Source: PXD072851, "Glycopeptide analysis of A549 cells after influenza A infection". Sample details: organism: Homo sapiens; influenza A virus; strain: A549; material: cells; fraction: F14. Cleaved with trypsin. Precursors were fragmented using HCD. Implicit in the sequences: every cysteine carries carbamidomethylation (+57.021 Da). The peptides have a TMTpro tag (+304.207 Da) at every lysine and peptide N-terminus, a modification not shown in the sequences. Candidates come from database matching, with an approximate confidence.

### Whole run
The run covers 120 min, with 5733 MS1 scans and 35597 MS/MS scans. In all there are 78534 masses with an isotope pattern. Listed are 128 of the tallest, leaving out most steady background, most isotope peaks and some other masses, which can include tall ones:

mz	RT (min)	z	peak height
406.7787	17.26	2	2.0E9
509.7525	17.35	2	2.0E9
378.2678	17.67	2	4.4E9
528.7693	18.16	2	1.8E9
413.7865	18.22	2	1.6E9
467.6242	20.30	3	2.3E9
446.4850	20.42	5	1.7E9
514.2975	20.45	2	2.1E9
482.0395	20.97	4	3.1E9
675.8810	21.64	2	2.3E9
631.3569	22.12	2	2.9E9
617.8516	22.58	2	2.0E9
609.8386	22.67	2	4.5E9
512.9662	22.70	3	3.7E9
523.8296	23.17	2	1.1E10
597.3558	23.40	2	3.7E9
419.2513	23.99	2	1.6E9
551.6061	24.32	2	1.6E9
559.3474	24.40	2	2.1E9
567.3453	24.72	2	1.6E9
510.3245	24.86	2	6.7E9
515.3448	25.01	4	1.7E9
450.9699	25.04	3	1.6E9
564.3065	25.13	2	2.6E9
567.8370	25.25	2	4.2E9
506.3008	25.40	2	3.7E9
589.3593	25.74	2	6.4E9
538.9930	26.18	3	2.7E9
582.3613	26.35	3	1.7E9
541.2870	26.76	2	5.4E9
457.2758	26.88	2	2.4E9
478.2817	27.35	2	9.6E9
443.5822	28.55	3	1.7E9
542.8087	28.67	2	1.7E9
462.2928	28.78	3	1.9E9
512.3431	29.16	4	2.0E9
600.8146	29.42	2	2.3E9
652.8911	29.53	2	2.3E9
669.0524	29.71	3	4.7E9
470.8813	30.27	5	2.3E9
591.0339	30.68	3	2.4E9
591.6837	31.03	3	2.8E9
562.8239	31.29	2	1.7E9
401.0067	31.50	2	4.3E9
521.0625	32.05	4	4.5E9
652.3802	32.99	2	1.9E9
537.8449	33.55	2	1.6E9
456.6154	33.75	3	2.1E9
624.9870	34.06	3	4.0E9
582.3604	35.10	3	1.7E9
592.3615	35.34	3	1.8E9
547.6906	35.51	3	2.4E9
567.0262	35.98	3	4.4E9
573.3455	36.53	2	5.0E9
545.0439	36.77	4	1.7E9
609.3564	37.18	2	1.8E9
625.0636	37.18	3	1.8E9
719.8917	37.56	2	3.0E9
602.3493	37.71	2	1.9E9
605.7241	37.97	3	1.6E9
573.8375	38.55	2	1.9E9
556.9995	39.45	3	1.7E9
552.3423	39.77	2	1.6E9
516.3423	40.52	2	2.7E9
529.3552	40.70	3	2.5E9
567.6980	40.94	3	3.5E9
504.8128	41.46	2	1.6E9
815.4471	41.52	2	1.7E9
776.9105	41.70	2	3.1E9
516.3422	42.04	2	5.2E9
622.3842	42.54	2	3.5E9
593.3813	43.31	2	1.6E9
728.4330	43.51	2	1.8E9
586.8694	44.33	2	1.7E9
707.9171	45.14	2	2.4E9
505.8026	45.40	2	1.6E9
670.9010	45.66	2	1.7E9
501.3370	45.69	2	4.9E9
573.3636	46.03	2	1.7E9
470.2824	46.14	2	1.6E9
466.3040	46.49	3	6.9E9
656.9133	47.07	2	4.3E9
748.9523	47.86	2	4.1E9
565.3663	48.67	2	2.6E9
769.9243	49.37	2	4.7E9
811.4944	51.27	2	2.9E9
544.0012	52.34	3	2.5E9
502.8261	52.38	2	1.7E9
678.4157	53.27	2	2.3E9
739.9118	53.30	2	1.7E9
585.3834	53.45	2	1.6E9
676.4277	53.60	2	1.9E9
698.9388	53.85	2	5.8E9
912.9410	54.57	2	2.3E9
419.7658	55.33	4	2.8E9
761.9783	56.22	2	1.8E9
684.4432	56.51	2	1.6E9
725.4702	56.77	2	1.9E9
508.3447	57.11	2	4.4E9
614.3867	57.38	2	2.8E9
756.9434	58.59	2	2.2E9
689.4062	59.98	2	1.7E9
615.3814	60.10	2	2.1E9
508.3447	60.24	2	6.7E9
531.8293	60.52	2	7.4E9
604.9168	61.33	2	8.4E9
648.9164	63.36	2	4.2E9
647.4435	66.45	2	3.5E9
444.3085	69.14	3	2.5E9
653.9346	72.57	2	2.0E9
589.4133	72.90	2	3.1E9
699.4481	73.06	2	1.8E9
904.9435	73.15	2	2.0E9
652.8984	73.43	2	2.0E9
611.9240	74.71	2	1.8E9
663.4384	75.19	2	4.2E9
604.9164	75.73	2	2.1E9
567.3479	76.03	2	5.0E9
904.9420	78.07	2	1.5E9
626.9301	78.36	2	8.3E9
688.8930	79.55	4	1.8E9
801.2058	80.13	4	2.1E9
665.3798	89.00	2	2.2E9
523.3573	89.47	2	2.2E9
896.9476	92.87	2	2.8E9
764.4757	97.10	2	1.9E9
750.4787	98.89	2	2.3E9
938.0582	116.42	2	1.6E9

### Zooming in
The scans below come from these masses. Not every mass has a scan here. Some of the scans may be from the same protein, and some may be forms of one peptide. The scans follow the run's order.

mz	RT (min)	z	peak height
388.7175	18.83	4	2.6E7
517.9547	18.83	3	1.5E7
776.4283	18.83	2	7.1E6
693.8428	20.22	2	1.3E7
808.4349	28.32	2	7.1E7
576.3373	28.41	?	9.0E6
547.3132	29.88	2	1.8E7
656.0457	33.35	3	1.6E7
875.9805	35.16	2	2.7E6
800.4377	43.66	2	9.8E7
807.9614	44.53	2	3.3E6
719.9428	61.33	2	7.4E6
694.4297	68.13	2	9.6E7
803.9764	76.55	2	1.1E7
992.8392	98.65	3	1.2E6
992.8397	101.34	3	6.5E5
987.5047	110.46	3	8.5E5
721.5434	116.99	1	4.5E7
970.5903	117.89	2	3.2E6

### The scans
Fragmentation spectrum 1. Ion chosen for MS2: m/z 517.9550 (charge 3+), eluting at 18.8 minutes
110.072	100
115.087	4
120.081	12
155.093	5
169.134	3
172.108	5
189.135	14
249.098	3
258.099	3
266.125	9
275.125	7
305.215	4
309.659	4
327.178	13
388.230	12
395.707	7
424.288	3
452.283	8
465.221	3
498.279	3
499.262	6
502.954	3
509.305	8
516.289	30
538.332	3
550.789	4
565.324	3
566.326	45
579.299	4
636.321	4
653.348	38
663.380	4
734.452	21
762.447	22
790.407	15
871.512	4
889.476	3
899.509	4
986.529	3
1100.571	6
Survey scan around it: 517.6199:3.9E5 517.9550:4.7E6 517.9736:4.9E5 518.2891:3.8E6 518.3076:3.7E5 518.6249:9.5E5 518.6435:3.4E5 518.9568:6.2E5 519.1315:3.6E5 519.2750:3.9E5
Fragment matches:
110.072	H immonium
566.326	b3
653.348	y5
516.289	y4
762.447	b5
734.452	a5
790.407	y6
189.135	y1
327.178	y5 2+
388.230	y3
120.081	F immonium
266.125	internal-HQ
452.283	b1
509.305	b2
395.707	y6 2+
275.125	internal-HH
1100.571	y10
499.262	y4-NH3
172.108	y1-NH3
636.321	y5-NH3
871.512	a6
899.509	b6
550.789	y10 2+
663.380	b4
305.215	whole tag
424.288	a1
498.279	y4-H2O
465.221	internal-HQAQ
986.529	y8
889.476	y7
538.332	a3
Hits:
1. FGGPVHHQAQR[Methyl]: 90%
From: ELAV-like protein 1 (ELAVL1, Q15717)

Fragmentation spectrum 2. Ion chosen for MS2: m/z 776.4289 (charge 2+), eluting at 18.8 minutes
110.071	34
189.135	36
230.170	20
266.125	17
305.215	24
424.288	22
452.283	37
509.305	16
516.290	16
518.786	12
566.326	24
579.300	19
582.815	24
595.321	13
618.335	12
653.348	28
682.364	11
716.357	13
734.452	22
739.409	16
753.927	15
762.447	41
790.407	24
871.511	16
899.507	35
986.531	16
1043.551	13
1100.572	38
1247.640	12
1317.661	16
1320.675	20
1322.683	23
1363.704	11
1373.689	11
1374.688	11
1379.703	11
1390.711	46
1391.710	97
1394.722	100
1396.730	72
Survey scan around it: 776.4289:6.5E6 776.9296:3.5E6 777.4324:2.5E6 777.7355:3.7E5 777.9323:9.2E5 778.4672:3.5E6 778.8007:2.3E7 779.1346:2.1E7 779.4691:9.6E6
Same neutral mass as scan 1, in a different charge state and at about the same time. Shared peaks include that scan's b5, b6, y1, y4, y5, y6, y8 and y10.
Fragment matches:
762.447	b5
1100.572	y10
452.283	b1
189.135	y1
899.507	b6
110.071	H immonium
653.348	y5
582.815	b8 2+
566.326	b3
790.407	y6
305.215	whole tag
424.288	a1
734.452	a5
266.125	internal-HQ
516.290	y4
871.511	a6
986.531	y8
509.305	b2
1043.551	y9
518.786	b7 2+
618.335	b9 2+
682.364	b10 2+
Hits:
1. FGGPVHHQAQR[Methyl]: 90%
From: ELAV-like protein 1 (ELAVL1, Q15717)

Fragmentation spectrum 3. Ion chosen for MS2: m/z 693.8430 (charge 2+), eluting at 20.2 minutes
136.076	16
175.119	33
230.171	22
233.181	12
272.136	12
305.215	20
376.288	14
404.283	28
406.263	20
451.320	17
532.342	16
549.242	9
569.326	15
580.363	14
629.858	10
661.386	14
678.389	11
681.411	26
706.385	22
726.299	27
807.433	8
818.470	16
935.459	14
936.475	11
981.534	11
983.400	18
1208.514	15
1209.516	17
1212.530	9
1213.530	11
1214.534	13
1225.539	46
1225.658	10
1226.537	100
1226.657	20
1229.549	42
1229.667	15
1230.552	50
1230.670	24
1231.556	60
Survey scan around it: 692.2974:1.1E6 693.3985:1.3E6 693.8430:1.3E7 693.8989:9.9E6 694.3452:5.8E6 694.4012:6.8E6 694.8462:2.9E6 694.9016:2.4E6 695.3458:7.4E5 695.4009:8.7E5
Fragment matches:
175.119	y1
404.283	b1
726.299	y5
305.215	whole tag
983.400	y7
532.342	b2
136.076	Y immonium
376.288	a1
661.386	b3
935.459	b5
272.136	y2-NH3
549.242	y4-NH3
Hits:
1. VQECNYNR: 99%
From: Plakophilin-4 (PKP4, Q99569)

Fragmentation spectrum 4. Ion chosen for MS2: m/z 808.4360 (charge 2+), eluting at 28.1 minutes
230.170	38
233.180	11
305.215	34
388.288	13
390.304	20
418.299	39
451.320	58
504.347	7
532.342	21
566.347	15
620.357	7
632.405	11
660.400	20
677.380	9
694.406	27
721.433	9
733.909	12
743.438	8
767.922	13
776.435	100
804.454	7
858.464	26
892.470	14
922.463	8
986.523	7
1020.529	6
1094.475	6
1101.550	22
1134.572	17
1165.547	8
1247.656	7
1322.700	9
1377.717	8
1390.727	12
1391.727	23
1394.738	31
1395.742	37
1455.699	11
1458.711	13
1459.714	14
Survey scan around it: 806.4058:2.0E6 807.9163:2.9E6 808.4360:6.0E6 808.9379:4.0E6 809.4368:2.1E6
Fragment matches:
776.435	precursor-CH4SO 2+
451.320	y1
418.299	b1
305.215	whole tag
694.406	y3
858.464	b5-CH4SO
1101.550	b7-CH4SO
532.342	b2
390.304	a1
660.400	b3
1134.572	y7-CH4SO
566.347	y2
892.470	y5-CH4SO
632.405	a3
677.380	y3-NH3
1165.547	b7
743.438	b4-CH4SO
922.463	b5
504.347	a2
986.523	b6-CH4SO
1020.529	y6-CH4SO
Hits:
1. LNQM[Oxidation]DQDK: 99%
From: DNA replication licensing factor MCM2 (MCM2, P49736)

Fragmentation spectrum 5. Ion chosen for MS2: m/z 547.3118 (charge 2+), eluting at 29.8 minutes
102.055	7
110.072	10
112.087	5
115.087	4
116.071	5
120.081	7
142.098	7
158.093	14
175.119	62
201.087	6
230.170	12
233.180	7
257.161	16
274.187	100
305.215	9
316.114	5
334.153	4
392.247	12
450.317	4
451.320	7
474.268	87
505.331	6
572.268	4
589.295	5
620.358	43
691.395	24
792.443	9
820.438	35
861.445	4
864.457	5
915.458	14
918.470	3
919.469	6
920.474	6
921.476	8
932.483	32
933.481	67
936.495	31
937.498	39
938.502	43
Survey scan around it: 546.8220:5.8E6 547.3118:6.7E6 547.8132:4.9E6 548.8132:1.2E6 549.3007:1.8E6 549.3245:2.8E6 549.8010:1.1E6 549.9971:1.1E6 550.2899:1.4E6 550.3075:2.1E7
Fragment matches:
274.187	y2
474.268	y4
175.119	y1
620.358	b3
820.438	b5
691.395	b4
257.161	y2-NH3
158.093	y1-NH3
392.247	b1
305.215	whole tag
792.443	a5
102.055	E immonium
201.087	internal-AE
505.331	b2
112.087	R-NH3 immonium
316.114	internal-DAE
589.295	y5
572.268	y5-NH3
Hits:
1. SIDAEVR: 99%
From: Plakophilin-4 (PKP4, Q99569)

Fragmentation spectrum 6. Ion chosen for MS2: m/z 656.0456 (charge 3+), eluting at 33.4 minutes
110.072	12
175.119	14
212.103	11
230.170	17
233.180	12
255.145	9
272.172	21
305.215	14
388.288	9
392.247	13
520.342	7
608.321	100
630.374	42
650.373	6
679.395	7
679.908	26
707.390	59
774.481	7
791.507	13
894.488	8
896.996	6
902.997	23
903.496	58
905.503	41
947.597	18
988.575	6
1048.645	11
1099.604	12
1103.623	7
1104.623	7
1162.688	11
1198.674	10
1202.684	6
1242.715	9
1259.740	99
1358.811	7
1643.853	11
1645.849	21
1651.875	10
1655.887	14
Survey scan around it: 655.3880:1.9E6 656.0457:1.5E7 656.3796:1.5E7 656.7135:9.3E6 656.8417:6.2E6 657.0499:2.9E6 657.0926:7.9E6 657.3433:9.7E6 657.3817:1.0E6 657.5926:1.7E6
Fragment matches:
608.321	b3
1259.740	y9
707.390	b4
630.374	y9 2+
679.908	y10 2+
272.172	y2
947.597	y6
305.215	whole tag
175.119	y1
791.507	y4
392.247	b1
1162.688	y8
1048.645	y7
212.103	internal-PN
255.145	y2-NH3
1242.715	y9-NH3
679.395	a4
1358.811	y10
520.342	internal-SK
774.481	y4-NH3
650.373	precursor-NH3 3+
Hits:
1. STDVPNTGVSKPR: 99%
From: Plakophilin-4 (PKP4, Q99569)

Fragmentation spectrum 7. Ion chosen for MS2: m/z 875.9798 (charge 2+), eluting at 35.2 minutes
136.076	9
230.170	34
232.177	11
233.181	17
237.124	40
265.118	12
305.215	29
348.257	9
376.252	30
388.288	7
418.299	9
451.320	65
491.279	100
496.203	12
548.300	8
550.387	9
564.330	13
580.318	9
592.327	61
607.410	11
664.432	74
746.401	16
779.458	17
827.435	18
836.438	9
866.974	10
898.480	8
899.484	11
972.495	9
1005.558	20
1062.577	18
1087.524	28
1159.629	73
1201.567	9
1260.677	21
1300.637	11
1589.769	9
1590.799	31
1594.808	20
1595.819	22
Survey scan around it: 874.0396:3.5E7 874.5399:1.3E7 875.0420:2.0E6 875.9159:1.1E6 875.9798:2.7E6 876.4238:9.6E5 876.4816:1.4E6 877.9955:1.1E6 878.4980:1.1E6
Fragment matches:
491.279	b2
664.432	y4
1159.629	y9
451.320	y1
592.327	b3
376.252	b1
305.215	whole tag
1087.524	b8
1260.677	y10
1005.558	y7
1062.577	y8
779.458	y5
746.401	b5
564.330	a3
496.203	internal-PGPED
607.410	y3
1300.637	b11
866.974	precursor-H2O 2+
348.257	a1
580.318	y9 2+
972.495	b7
550.387	y2
1201.567	b10
Hits:
1. ADTPGPEDGGVK: 99%
From: Histone-lysine N-methyltransferase 2D (KMT2D, O14686)

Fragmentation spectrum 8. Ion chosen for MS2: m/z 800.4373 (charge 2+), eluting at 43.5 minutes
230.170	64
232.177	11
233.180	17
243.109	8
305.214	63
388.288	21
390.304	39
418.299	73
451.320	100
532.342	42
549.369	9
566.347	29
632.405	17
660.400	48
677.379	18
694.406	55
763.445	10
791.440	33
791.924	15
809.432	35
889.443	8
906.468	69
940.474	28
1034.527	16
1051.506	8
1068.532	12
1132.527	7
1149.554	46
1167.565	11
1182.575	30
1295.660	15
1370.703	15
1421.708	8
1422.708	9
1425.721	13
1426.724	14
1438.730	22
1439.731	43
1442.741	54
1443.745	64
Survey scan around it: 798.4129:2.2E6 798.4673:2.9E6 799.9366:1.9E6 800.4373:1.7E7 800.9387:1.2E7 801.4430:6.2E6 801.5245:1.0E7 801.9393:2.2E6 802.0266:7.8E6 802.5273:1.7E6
Compared with scan 4, this peptide measures about 16.00 Da lighter. Recurring here: that scan's b1, b2, b3, y1, y2 and y3. Moved by the same mass: scan 4's b5 to 906.468, b7 to 1149.554.
Fragment matches:
451.320	y1
418.299	b1
906.468	b5
305.214	whole tag
694.406	y3
660.400	b3
1149.554	b7
532.342	b2
390.304	a1
809.432	y4
791.440	b4
1182.575	y7
566.347	y2
940.474	y5
677.379	y3-NH3
632.405	a3
1034.527	b6
791.924	precursor-NH3 2+
1068.532	y6
763.445	a4
1051.506	y6-NH3
889.443	b5-NH3
243.109	internal-NQ
1132.527	b7-NH3
Hits:
1. LNQMDQDK: 99%
From: DNA replication licensing factor MCM2 (MCM2, P49736)

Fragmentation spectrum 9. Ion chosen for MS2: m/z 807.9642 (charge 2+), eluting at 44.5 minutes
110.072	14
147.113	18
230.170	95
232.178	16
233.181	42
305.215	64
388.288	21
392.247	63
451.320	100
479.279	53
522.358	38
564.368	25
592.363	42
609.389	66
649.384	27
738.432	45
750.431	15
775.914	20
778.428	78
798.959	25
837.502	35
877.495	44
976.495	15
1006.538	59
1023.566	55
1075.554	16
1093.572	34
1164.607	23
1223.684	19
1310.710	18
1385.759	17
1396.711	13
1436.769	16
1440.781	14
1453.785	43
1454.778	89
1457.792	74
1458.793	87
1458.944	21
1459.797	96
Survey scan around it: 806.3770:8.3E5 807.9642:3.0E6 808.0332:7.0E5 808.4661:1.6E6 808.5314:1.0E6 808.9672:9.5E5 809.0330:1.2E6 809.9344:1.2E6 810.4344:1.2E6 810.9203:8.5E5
Fragment matches:
451.320	y1
778.428	b5
609.389	y3
305.215	whole tag
392.247	b1
1006.538	b7
1023.566	y7
479.279	b2
738.432	y4
877.495	b6
592.363	b3
522.358	y2
837.502	y5
1093.572	b8
649.384	b4
798.959	precursor-H2O 2+
564.368	a3
1164.607	b9
1223.684	y9
1075.554	b8-H2O
750.431	a5
Hits:
1. SSIGEVESAK: 99%
From: ELAV-like protein 1 (ELAVL1, Q15717)

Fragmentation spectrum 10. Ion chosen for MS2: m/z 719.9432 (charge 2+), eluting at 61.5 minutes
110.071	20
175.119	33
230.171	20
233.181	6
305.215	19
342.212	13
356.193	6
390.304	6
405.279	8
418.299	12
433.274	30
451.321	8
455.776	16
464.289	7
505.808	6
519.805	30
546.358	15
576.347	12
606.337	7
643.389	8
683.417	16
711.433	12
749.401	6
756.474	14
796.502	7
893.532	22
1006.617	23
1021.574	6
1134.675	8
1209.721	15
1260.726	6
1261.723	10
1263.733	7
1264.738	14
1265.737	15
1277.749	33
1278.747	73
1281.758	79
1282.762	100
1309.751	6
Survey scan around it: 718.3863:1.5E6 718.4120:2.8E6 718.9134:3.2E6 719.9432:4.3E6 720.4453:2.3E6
Fragment matches:
175.119	y1
433.274	b1
519.805	b6 2+
1006.617	y8
893.532	y7
110.071	H immonium
305.215	whole tag
683.417	b3
455.776	b5 2+
546.358	b2
756.474	y6
711.433	precursor-NH3 2+
576.347	b7 2+
643.389	y5
405.279	a1
796.502	b4
1021.574	b6-NH3
356.193	internal-LNQ
Hits:
1. QLHLNQLIR: 99%
From: DNA replication licensing factor MCM2 (MCM2, P49736)

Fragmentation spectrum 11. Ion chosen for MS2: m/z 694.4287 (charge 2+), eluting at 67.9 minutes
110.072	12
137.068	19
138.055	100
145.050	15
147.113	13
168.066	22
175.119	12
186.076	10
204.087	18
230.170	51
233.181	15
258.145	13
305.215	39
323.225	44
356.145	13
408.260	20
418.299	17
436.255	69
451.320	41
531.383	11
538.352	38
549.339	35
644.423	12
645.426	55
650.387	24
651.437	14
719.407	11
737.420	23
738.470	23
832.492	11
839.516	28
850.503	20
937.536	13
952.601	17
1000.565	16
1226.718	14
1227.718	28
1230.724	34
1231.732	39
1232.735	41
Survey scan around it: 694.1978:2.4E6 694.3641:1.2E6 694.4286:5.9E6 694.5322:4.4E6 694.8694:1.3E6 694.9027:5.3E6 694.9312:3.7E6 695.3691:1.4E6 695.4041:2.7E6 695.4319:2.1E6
Fragment matches:
436.255	b1
451.320	y1
305.215	whole tag
538.352	y2
549.339	b2
839.516	y5
650.387	b3
737.420	b4
738.470	y4
408.260	a1
850.503	b5
952.601	y6
651.437	y3
937.536	b6
719.407	b4-H2O
832.492	b5-H2O
Hits:
1. MITSLSK: 99%
From: DNA replication licensing factor MCM2 (MCM2, P49736)

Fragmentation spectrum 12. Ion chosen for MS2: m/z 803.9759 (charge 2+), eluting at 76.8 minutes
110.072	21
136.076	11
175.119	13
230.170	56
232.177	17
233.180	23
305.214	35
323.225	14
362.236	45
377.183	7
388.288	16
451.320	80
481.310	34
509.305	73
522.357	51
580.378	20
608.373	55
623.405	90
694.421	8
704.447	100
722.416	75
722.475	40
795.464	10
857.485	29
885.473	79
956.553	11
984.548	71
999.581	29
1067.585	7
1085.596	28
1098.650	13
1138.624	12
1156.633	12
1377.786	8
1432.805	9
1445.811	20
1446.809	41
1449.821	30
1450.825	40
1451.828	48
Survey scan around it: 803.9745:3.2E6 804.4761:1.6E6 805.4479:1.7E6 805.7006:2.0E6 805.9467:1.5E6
Fragment matches:
623.405	y3
451.320	y1
885.473	b5
722.416	b4
509.305	b2
984.548	b6
608.373	b3
522.357	y2
362.236	b1
722.475	y4
305.214	whole tag
481.310	a2
999.581	y6
857.485	a5
1085.596	b7
580.378	a3
1098.650	y7
1156.633	b8
1138.624	b8-H2O
136.076	Y immonium
956.553	a6
795.464	precursor-NH3 2+
694.421	a4
1067.585	b7-H2O
377.183	internal-VNY
Hits:
1. GFVNYVTAK: 99%
From: ELAV-like protein 1 (ELAVL1, Q15717)

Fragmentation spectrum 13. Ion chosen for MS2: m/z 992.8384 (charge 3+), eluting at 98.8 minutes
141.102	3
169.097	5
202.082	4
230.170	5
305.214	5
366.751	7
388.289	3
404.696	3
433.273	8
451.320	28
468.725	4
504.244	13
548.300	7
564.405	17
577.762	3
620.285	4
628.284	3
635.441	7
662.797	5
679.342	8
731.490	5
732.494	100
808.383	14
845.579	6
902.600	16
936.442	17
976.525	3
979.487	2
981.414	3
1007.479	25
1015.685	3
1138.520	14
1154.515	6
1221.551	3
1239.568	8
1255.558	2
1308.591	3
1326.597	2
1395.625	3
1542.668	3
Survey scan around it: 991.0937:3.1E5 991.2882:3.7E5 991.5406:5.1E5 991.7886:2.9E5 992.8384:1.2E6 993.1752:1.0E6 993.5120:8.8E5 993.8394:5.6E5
Fragment matches:
732.494	y4
451.320	y1
1007.479	b6
936.442	b5
564.405	y2
902.600	y6
808.383	b4
1138.520	b7
679.342	b3
1239.568	b8
433.273	b1
635.441	y3
548.300	b2
366.751	y4 2+
845.579	y5
305.214	whole tag
169.097	internal-PA
202.082	internal-NS
1015.685	y7
1395.625	b10-H2O
141.102	internal-PA-CO
1308.591	b9-H2O
1221.551	b8-H2O
1542.668	b11
1326.597	b9
979.487	a6
Hits:
1. QDMEQAMTSSEM[Oxidation]ANSLGLPALK: 99%
From: ADP-ribosylation factor-like protein 1 (ARL1, P40616)

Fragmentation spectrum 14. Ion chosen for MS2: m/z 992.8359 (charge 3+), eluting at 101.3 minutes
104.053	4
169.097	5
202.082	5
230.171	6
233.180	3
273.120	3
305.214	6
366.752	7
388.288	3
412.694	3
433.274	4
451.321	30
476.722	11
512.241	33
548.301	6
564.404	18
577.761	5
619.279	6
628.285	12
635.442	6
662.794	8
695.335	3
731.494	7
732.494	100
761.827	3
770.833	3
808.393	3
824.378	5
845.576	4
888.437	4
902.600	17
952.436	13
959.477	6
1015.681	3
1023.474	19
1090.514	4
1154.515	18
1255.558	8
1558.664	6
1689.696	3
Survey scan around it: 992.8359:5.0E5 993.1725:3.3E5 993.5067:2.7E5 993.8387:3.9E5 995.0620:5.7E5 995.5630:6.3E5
The same precursor as scan 13, but 3 min later. A modification may sit on another residue here, which would move the fragments between the two sites. Shared peaks include scan 13's y1, y2, y3, y4, y4 2+, y5, y6 and y7.
Fragment matches:
732.494	y4
451.321	y1
1023.474	b6
1154.515	b7
564.404	y2
902.600	y6
952.436	b5
1255.558	b8
366.752	y4 2+
635.442	y3
305.214	whole tag
1558.664	b11
959.477	b6-CH4SO
548.301	b2
202.082	internal-NS
824.378	b4
169.097	internal-PA
888.437	b5-CH4SO
104.053	M immonium
433.274	b1
845.576	y5
1090.514	b7-CH4SO
1015.681	y7
1689.696	b12
273.120	internal-ANS
695.335	b3
Hits:
1. QDM[Oxidation]EQAMTSSEMANSLGLPALK: 99%
From: ADP-ribosylation factor-like protein 1 (ARL1, P40616)

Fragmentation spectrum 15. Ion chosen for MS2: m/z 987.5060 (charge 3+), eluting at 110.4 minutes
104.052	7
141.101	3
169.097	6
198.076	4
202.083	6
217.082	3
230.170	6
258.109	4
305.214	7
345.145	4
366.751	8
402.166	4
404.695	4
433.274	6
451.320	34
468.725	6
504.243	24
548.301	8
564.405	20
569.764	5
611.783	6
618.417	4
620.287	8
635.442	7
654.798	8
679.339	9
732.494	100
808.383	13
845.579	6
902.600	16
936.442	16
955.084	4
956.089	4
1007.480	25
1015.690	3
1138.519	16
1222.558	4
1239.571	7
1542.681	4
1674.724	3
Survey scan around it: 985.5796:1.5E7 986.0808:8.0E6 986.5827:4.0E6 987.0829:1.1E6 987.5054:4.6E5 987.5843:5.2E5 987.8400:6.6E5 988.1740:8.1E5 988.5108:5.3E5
Relative to scan 14, the neutral mass is about 15.99 Da lighter. Shared peaks include scan 14's y1, y2, y3, y4, y4 2+, y5, y6 and y7. Moved by the same mass: that scan's b3 to 679.339, b4 to 808.383, b5 to 936.442, b6 to 1007.480, b7 to 1138.519.
Fragment matches:
732.494	y4
451.320	y1
1007.480	b6
564.405	y2
936.442	b5
1138.519	b7
902.600	y6
808.383	b4
679.339	b3
366.751	y4 2+
548.301	b2
104.052	M immonium
305.214	whole tag
1239.571	b8
635.442	y3
169.097	internal-PA
845.579	y5
433.274	b1
202.083	internal-NS
1542.681	b11
618.417	y3-NH3
258.109	internal-EQ
217.082	internal-SE
1015.690	y7
141.101	internal-PA-CO
Hits:
1. QDMEQAMTSSEMANSLGLPALK: 99%
From: ADP-ribosylation factor-like protein 1 (ARL1, P40616)

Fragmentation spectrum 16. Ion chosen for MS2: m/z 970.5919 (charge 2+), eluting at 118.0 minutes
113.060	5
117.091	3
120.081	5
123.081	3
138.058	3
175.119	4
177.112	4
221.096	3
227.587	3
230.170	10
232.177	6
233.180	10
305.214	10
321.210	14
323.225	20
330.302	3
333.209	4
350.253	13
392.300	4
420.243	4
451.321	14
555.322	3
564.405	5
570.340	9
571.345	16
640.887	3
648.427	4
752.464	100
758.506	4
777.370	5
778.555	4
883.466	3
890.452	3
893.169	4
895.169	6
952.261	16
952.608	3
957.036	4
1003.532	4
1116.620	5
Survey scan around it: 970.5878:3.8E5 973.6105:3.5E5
Fragment matches:
752.464	y10-NH3 2+
451.321	y1
305.214	whole tag
564.405	y2
1116.620	b7
120.081	F immonium
777.370	b4
420.243	b1
1003.532	b6
890.452	b5
Hits:
1. DNNELLLFILK: 99%
From: DNA replication licensing factor MCM2 (MCM2, P49736)

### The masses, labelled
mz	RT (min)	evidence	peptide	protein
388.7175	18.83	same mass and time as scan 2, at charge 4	FGGPVHHQAQR[Methyl]	ELAVL1
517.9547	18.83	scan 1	FGGPVHHQAQR[Methyl]	ELAVL1
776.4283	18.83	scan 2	FGGPVHHQAQR[Methyl]	ELAVL1
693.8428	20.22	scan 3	VQECNYNR	PKP4
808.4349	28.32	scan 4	LNQM[Oxidation]DQDK	MCM2
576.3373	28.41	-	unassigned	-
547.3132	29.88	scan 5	SIDAEVR	PKP4
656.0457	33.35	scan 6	STDVPNTGVSKPR	PKP4
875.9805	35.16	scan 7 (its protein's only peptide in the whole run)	ADTPGPEDGGVK	KMT2D (rests on one peptide)
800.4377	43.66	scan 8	LNQMDQDK	MCM2
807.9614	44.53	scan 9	SSIGEVESAK	ELAVL1
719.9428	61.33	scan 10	QLHLNQLIR	MCM2
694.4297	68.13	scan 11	MITSLSK	MCM2
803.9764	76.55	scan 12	GFVNYVTAK	ELAVL1
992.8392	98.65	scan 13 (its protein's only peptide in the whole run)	QDMEQAMTSSEM[Oxidation]ANSLGLPALK	ARL1 (rests on one peptide)
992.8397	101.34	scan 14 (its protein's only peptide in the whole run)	QDM[Oxidation]EQAMTSSEMANSLGLPALK	ARL1 (rests on one peptide)
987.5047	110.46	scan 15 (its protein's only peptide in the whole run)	QDMEQAMTSSEMANSLGLPALK	ARL1 (rests on one peptide)
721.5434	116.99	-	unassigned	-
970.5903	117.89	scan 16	DNNELLLFILK	MCM2

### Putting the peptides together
- Scans 1, 2, 9 and 12: 3 peptides of ELAV-like protein 1 (ELAVL1, Q15717). These scans cover residues 41-50, 64-72 and 207-217 of its 326 residues.
- Scans 3, 5 and 6: 3 peptides of Plakophilin-4 (PKP4, Q99569). These scans cover residues 92-104, 489-496 and 626-632 of its 1192 residues.
- Scans 4, 8, 10, 11 and 16: 4 peptides of DNA replication licensing factor MCM2 (MCM2, P49736). These scans cover residues 299-307, 463-469, 735-742 and 827-837 of its 904 residues.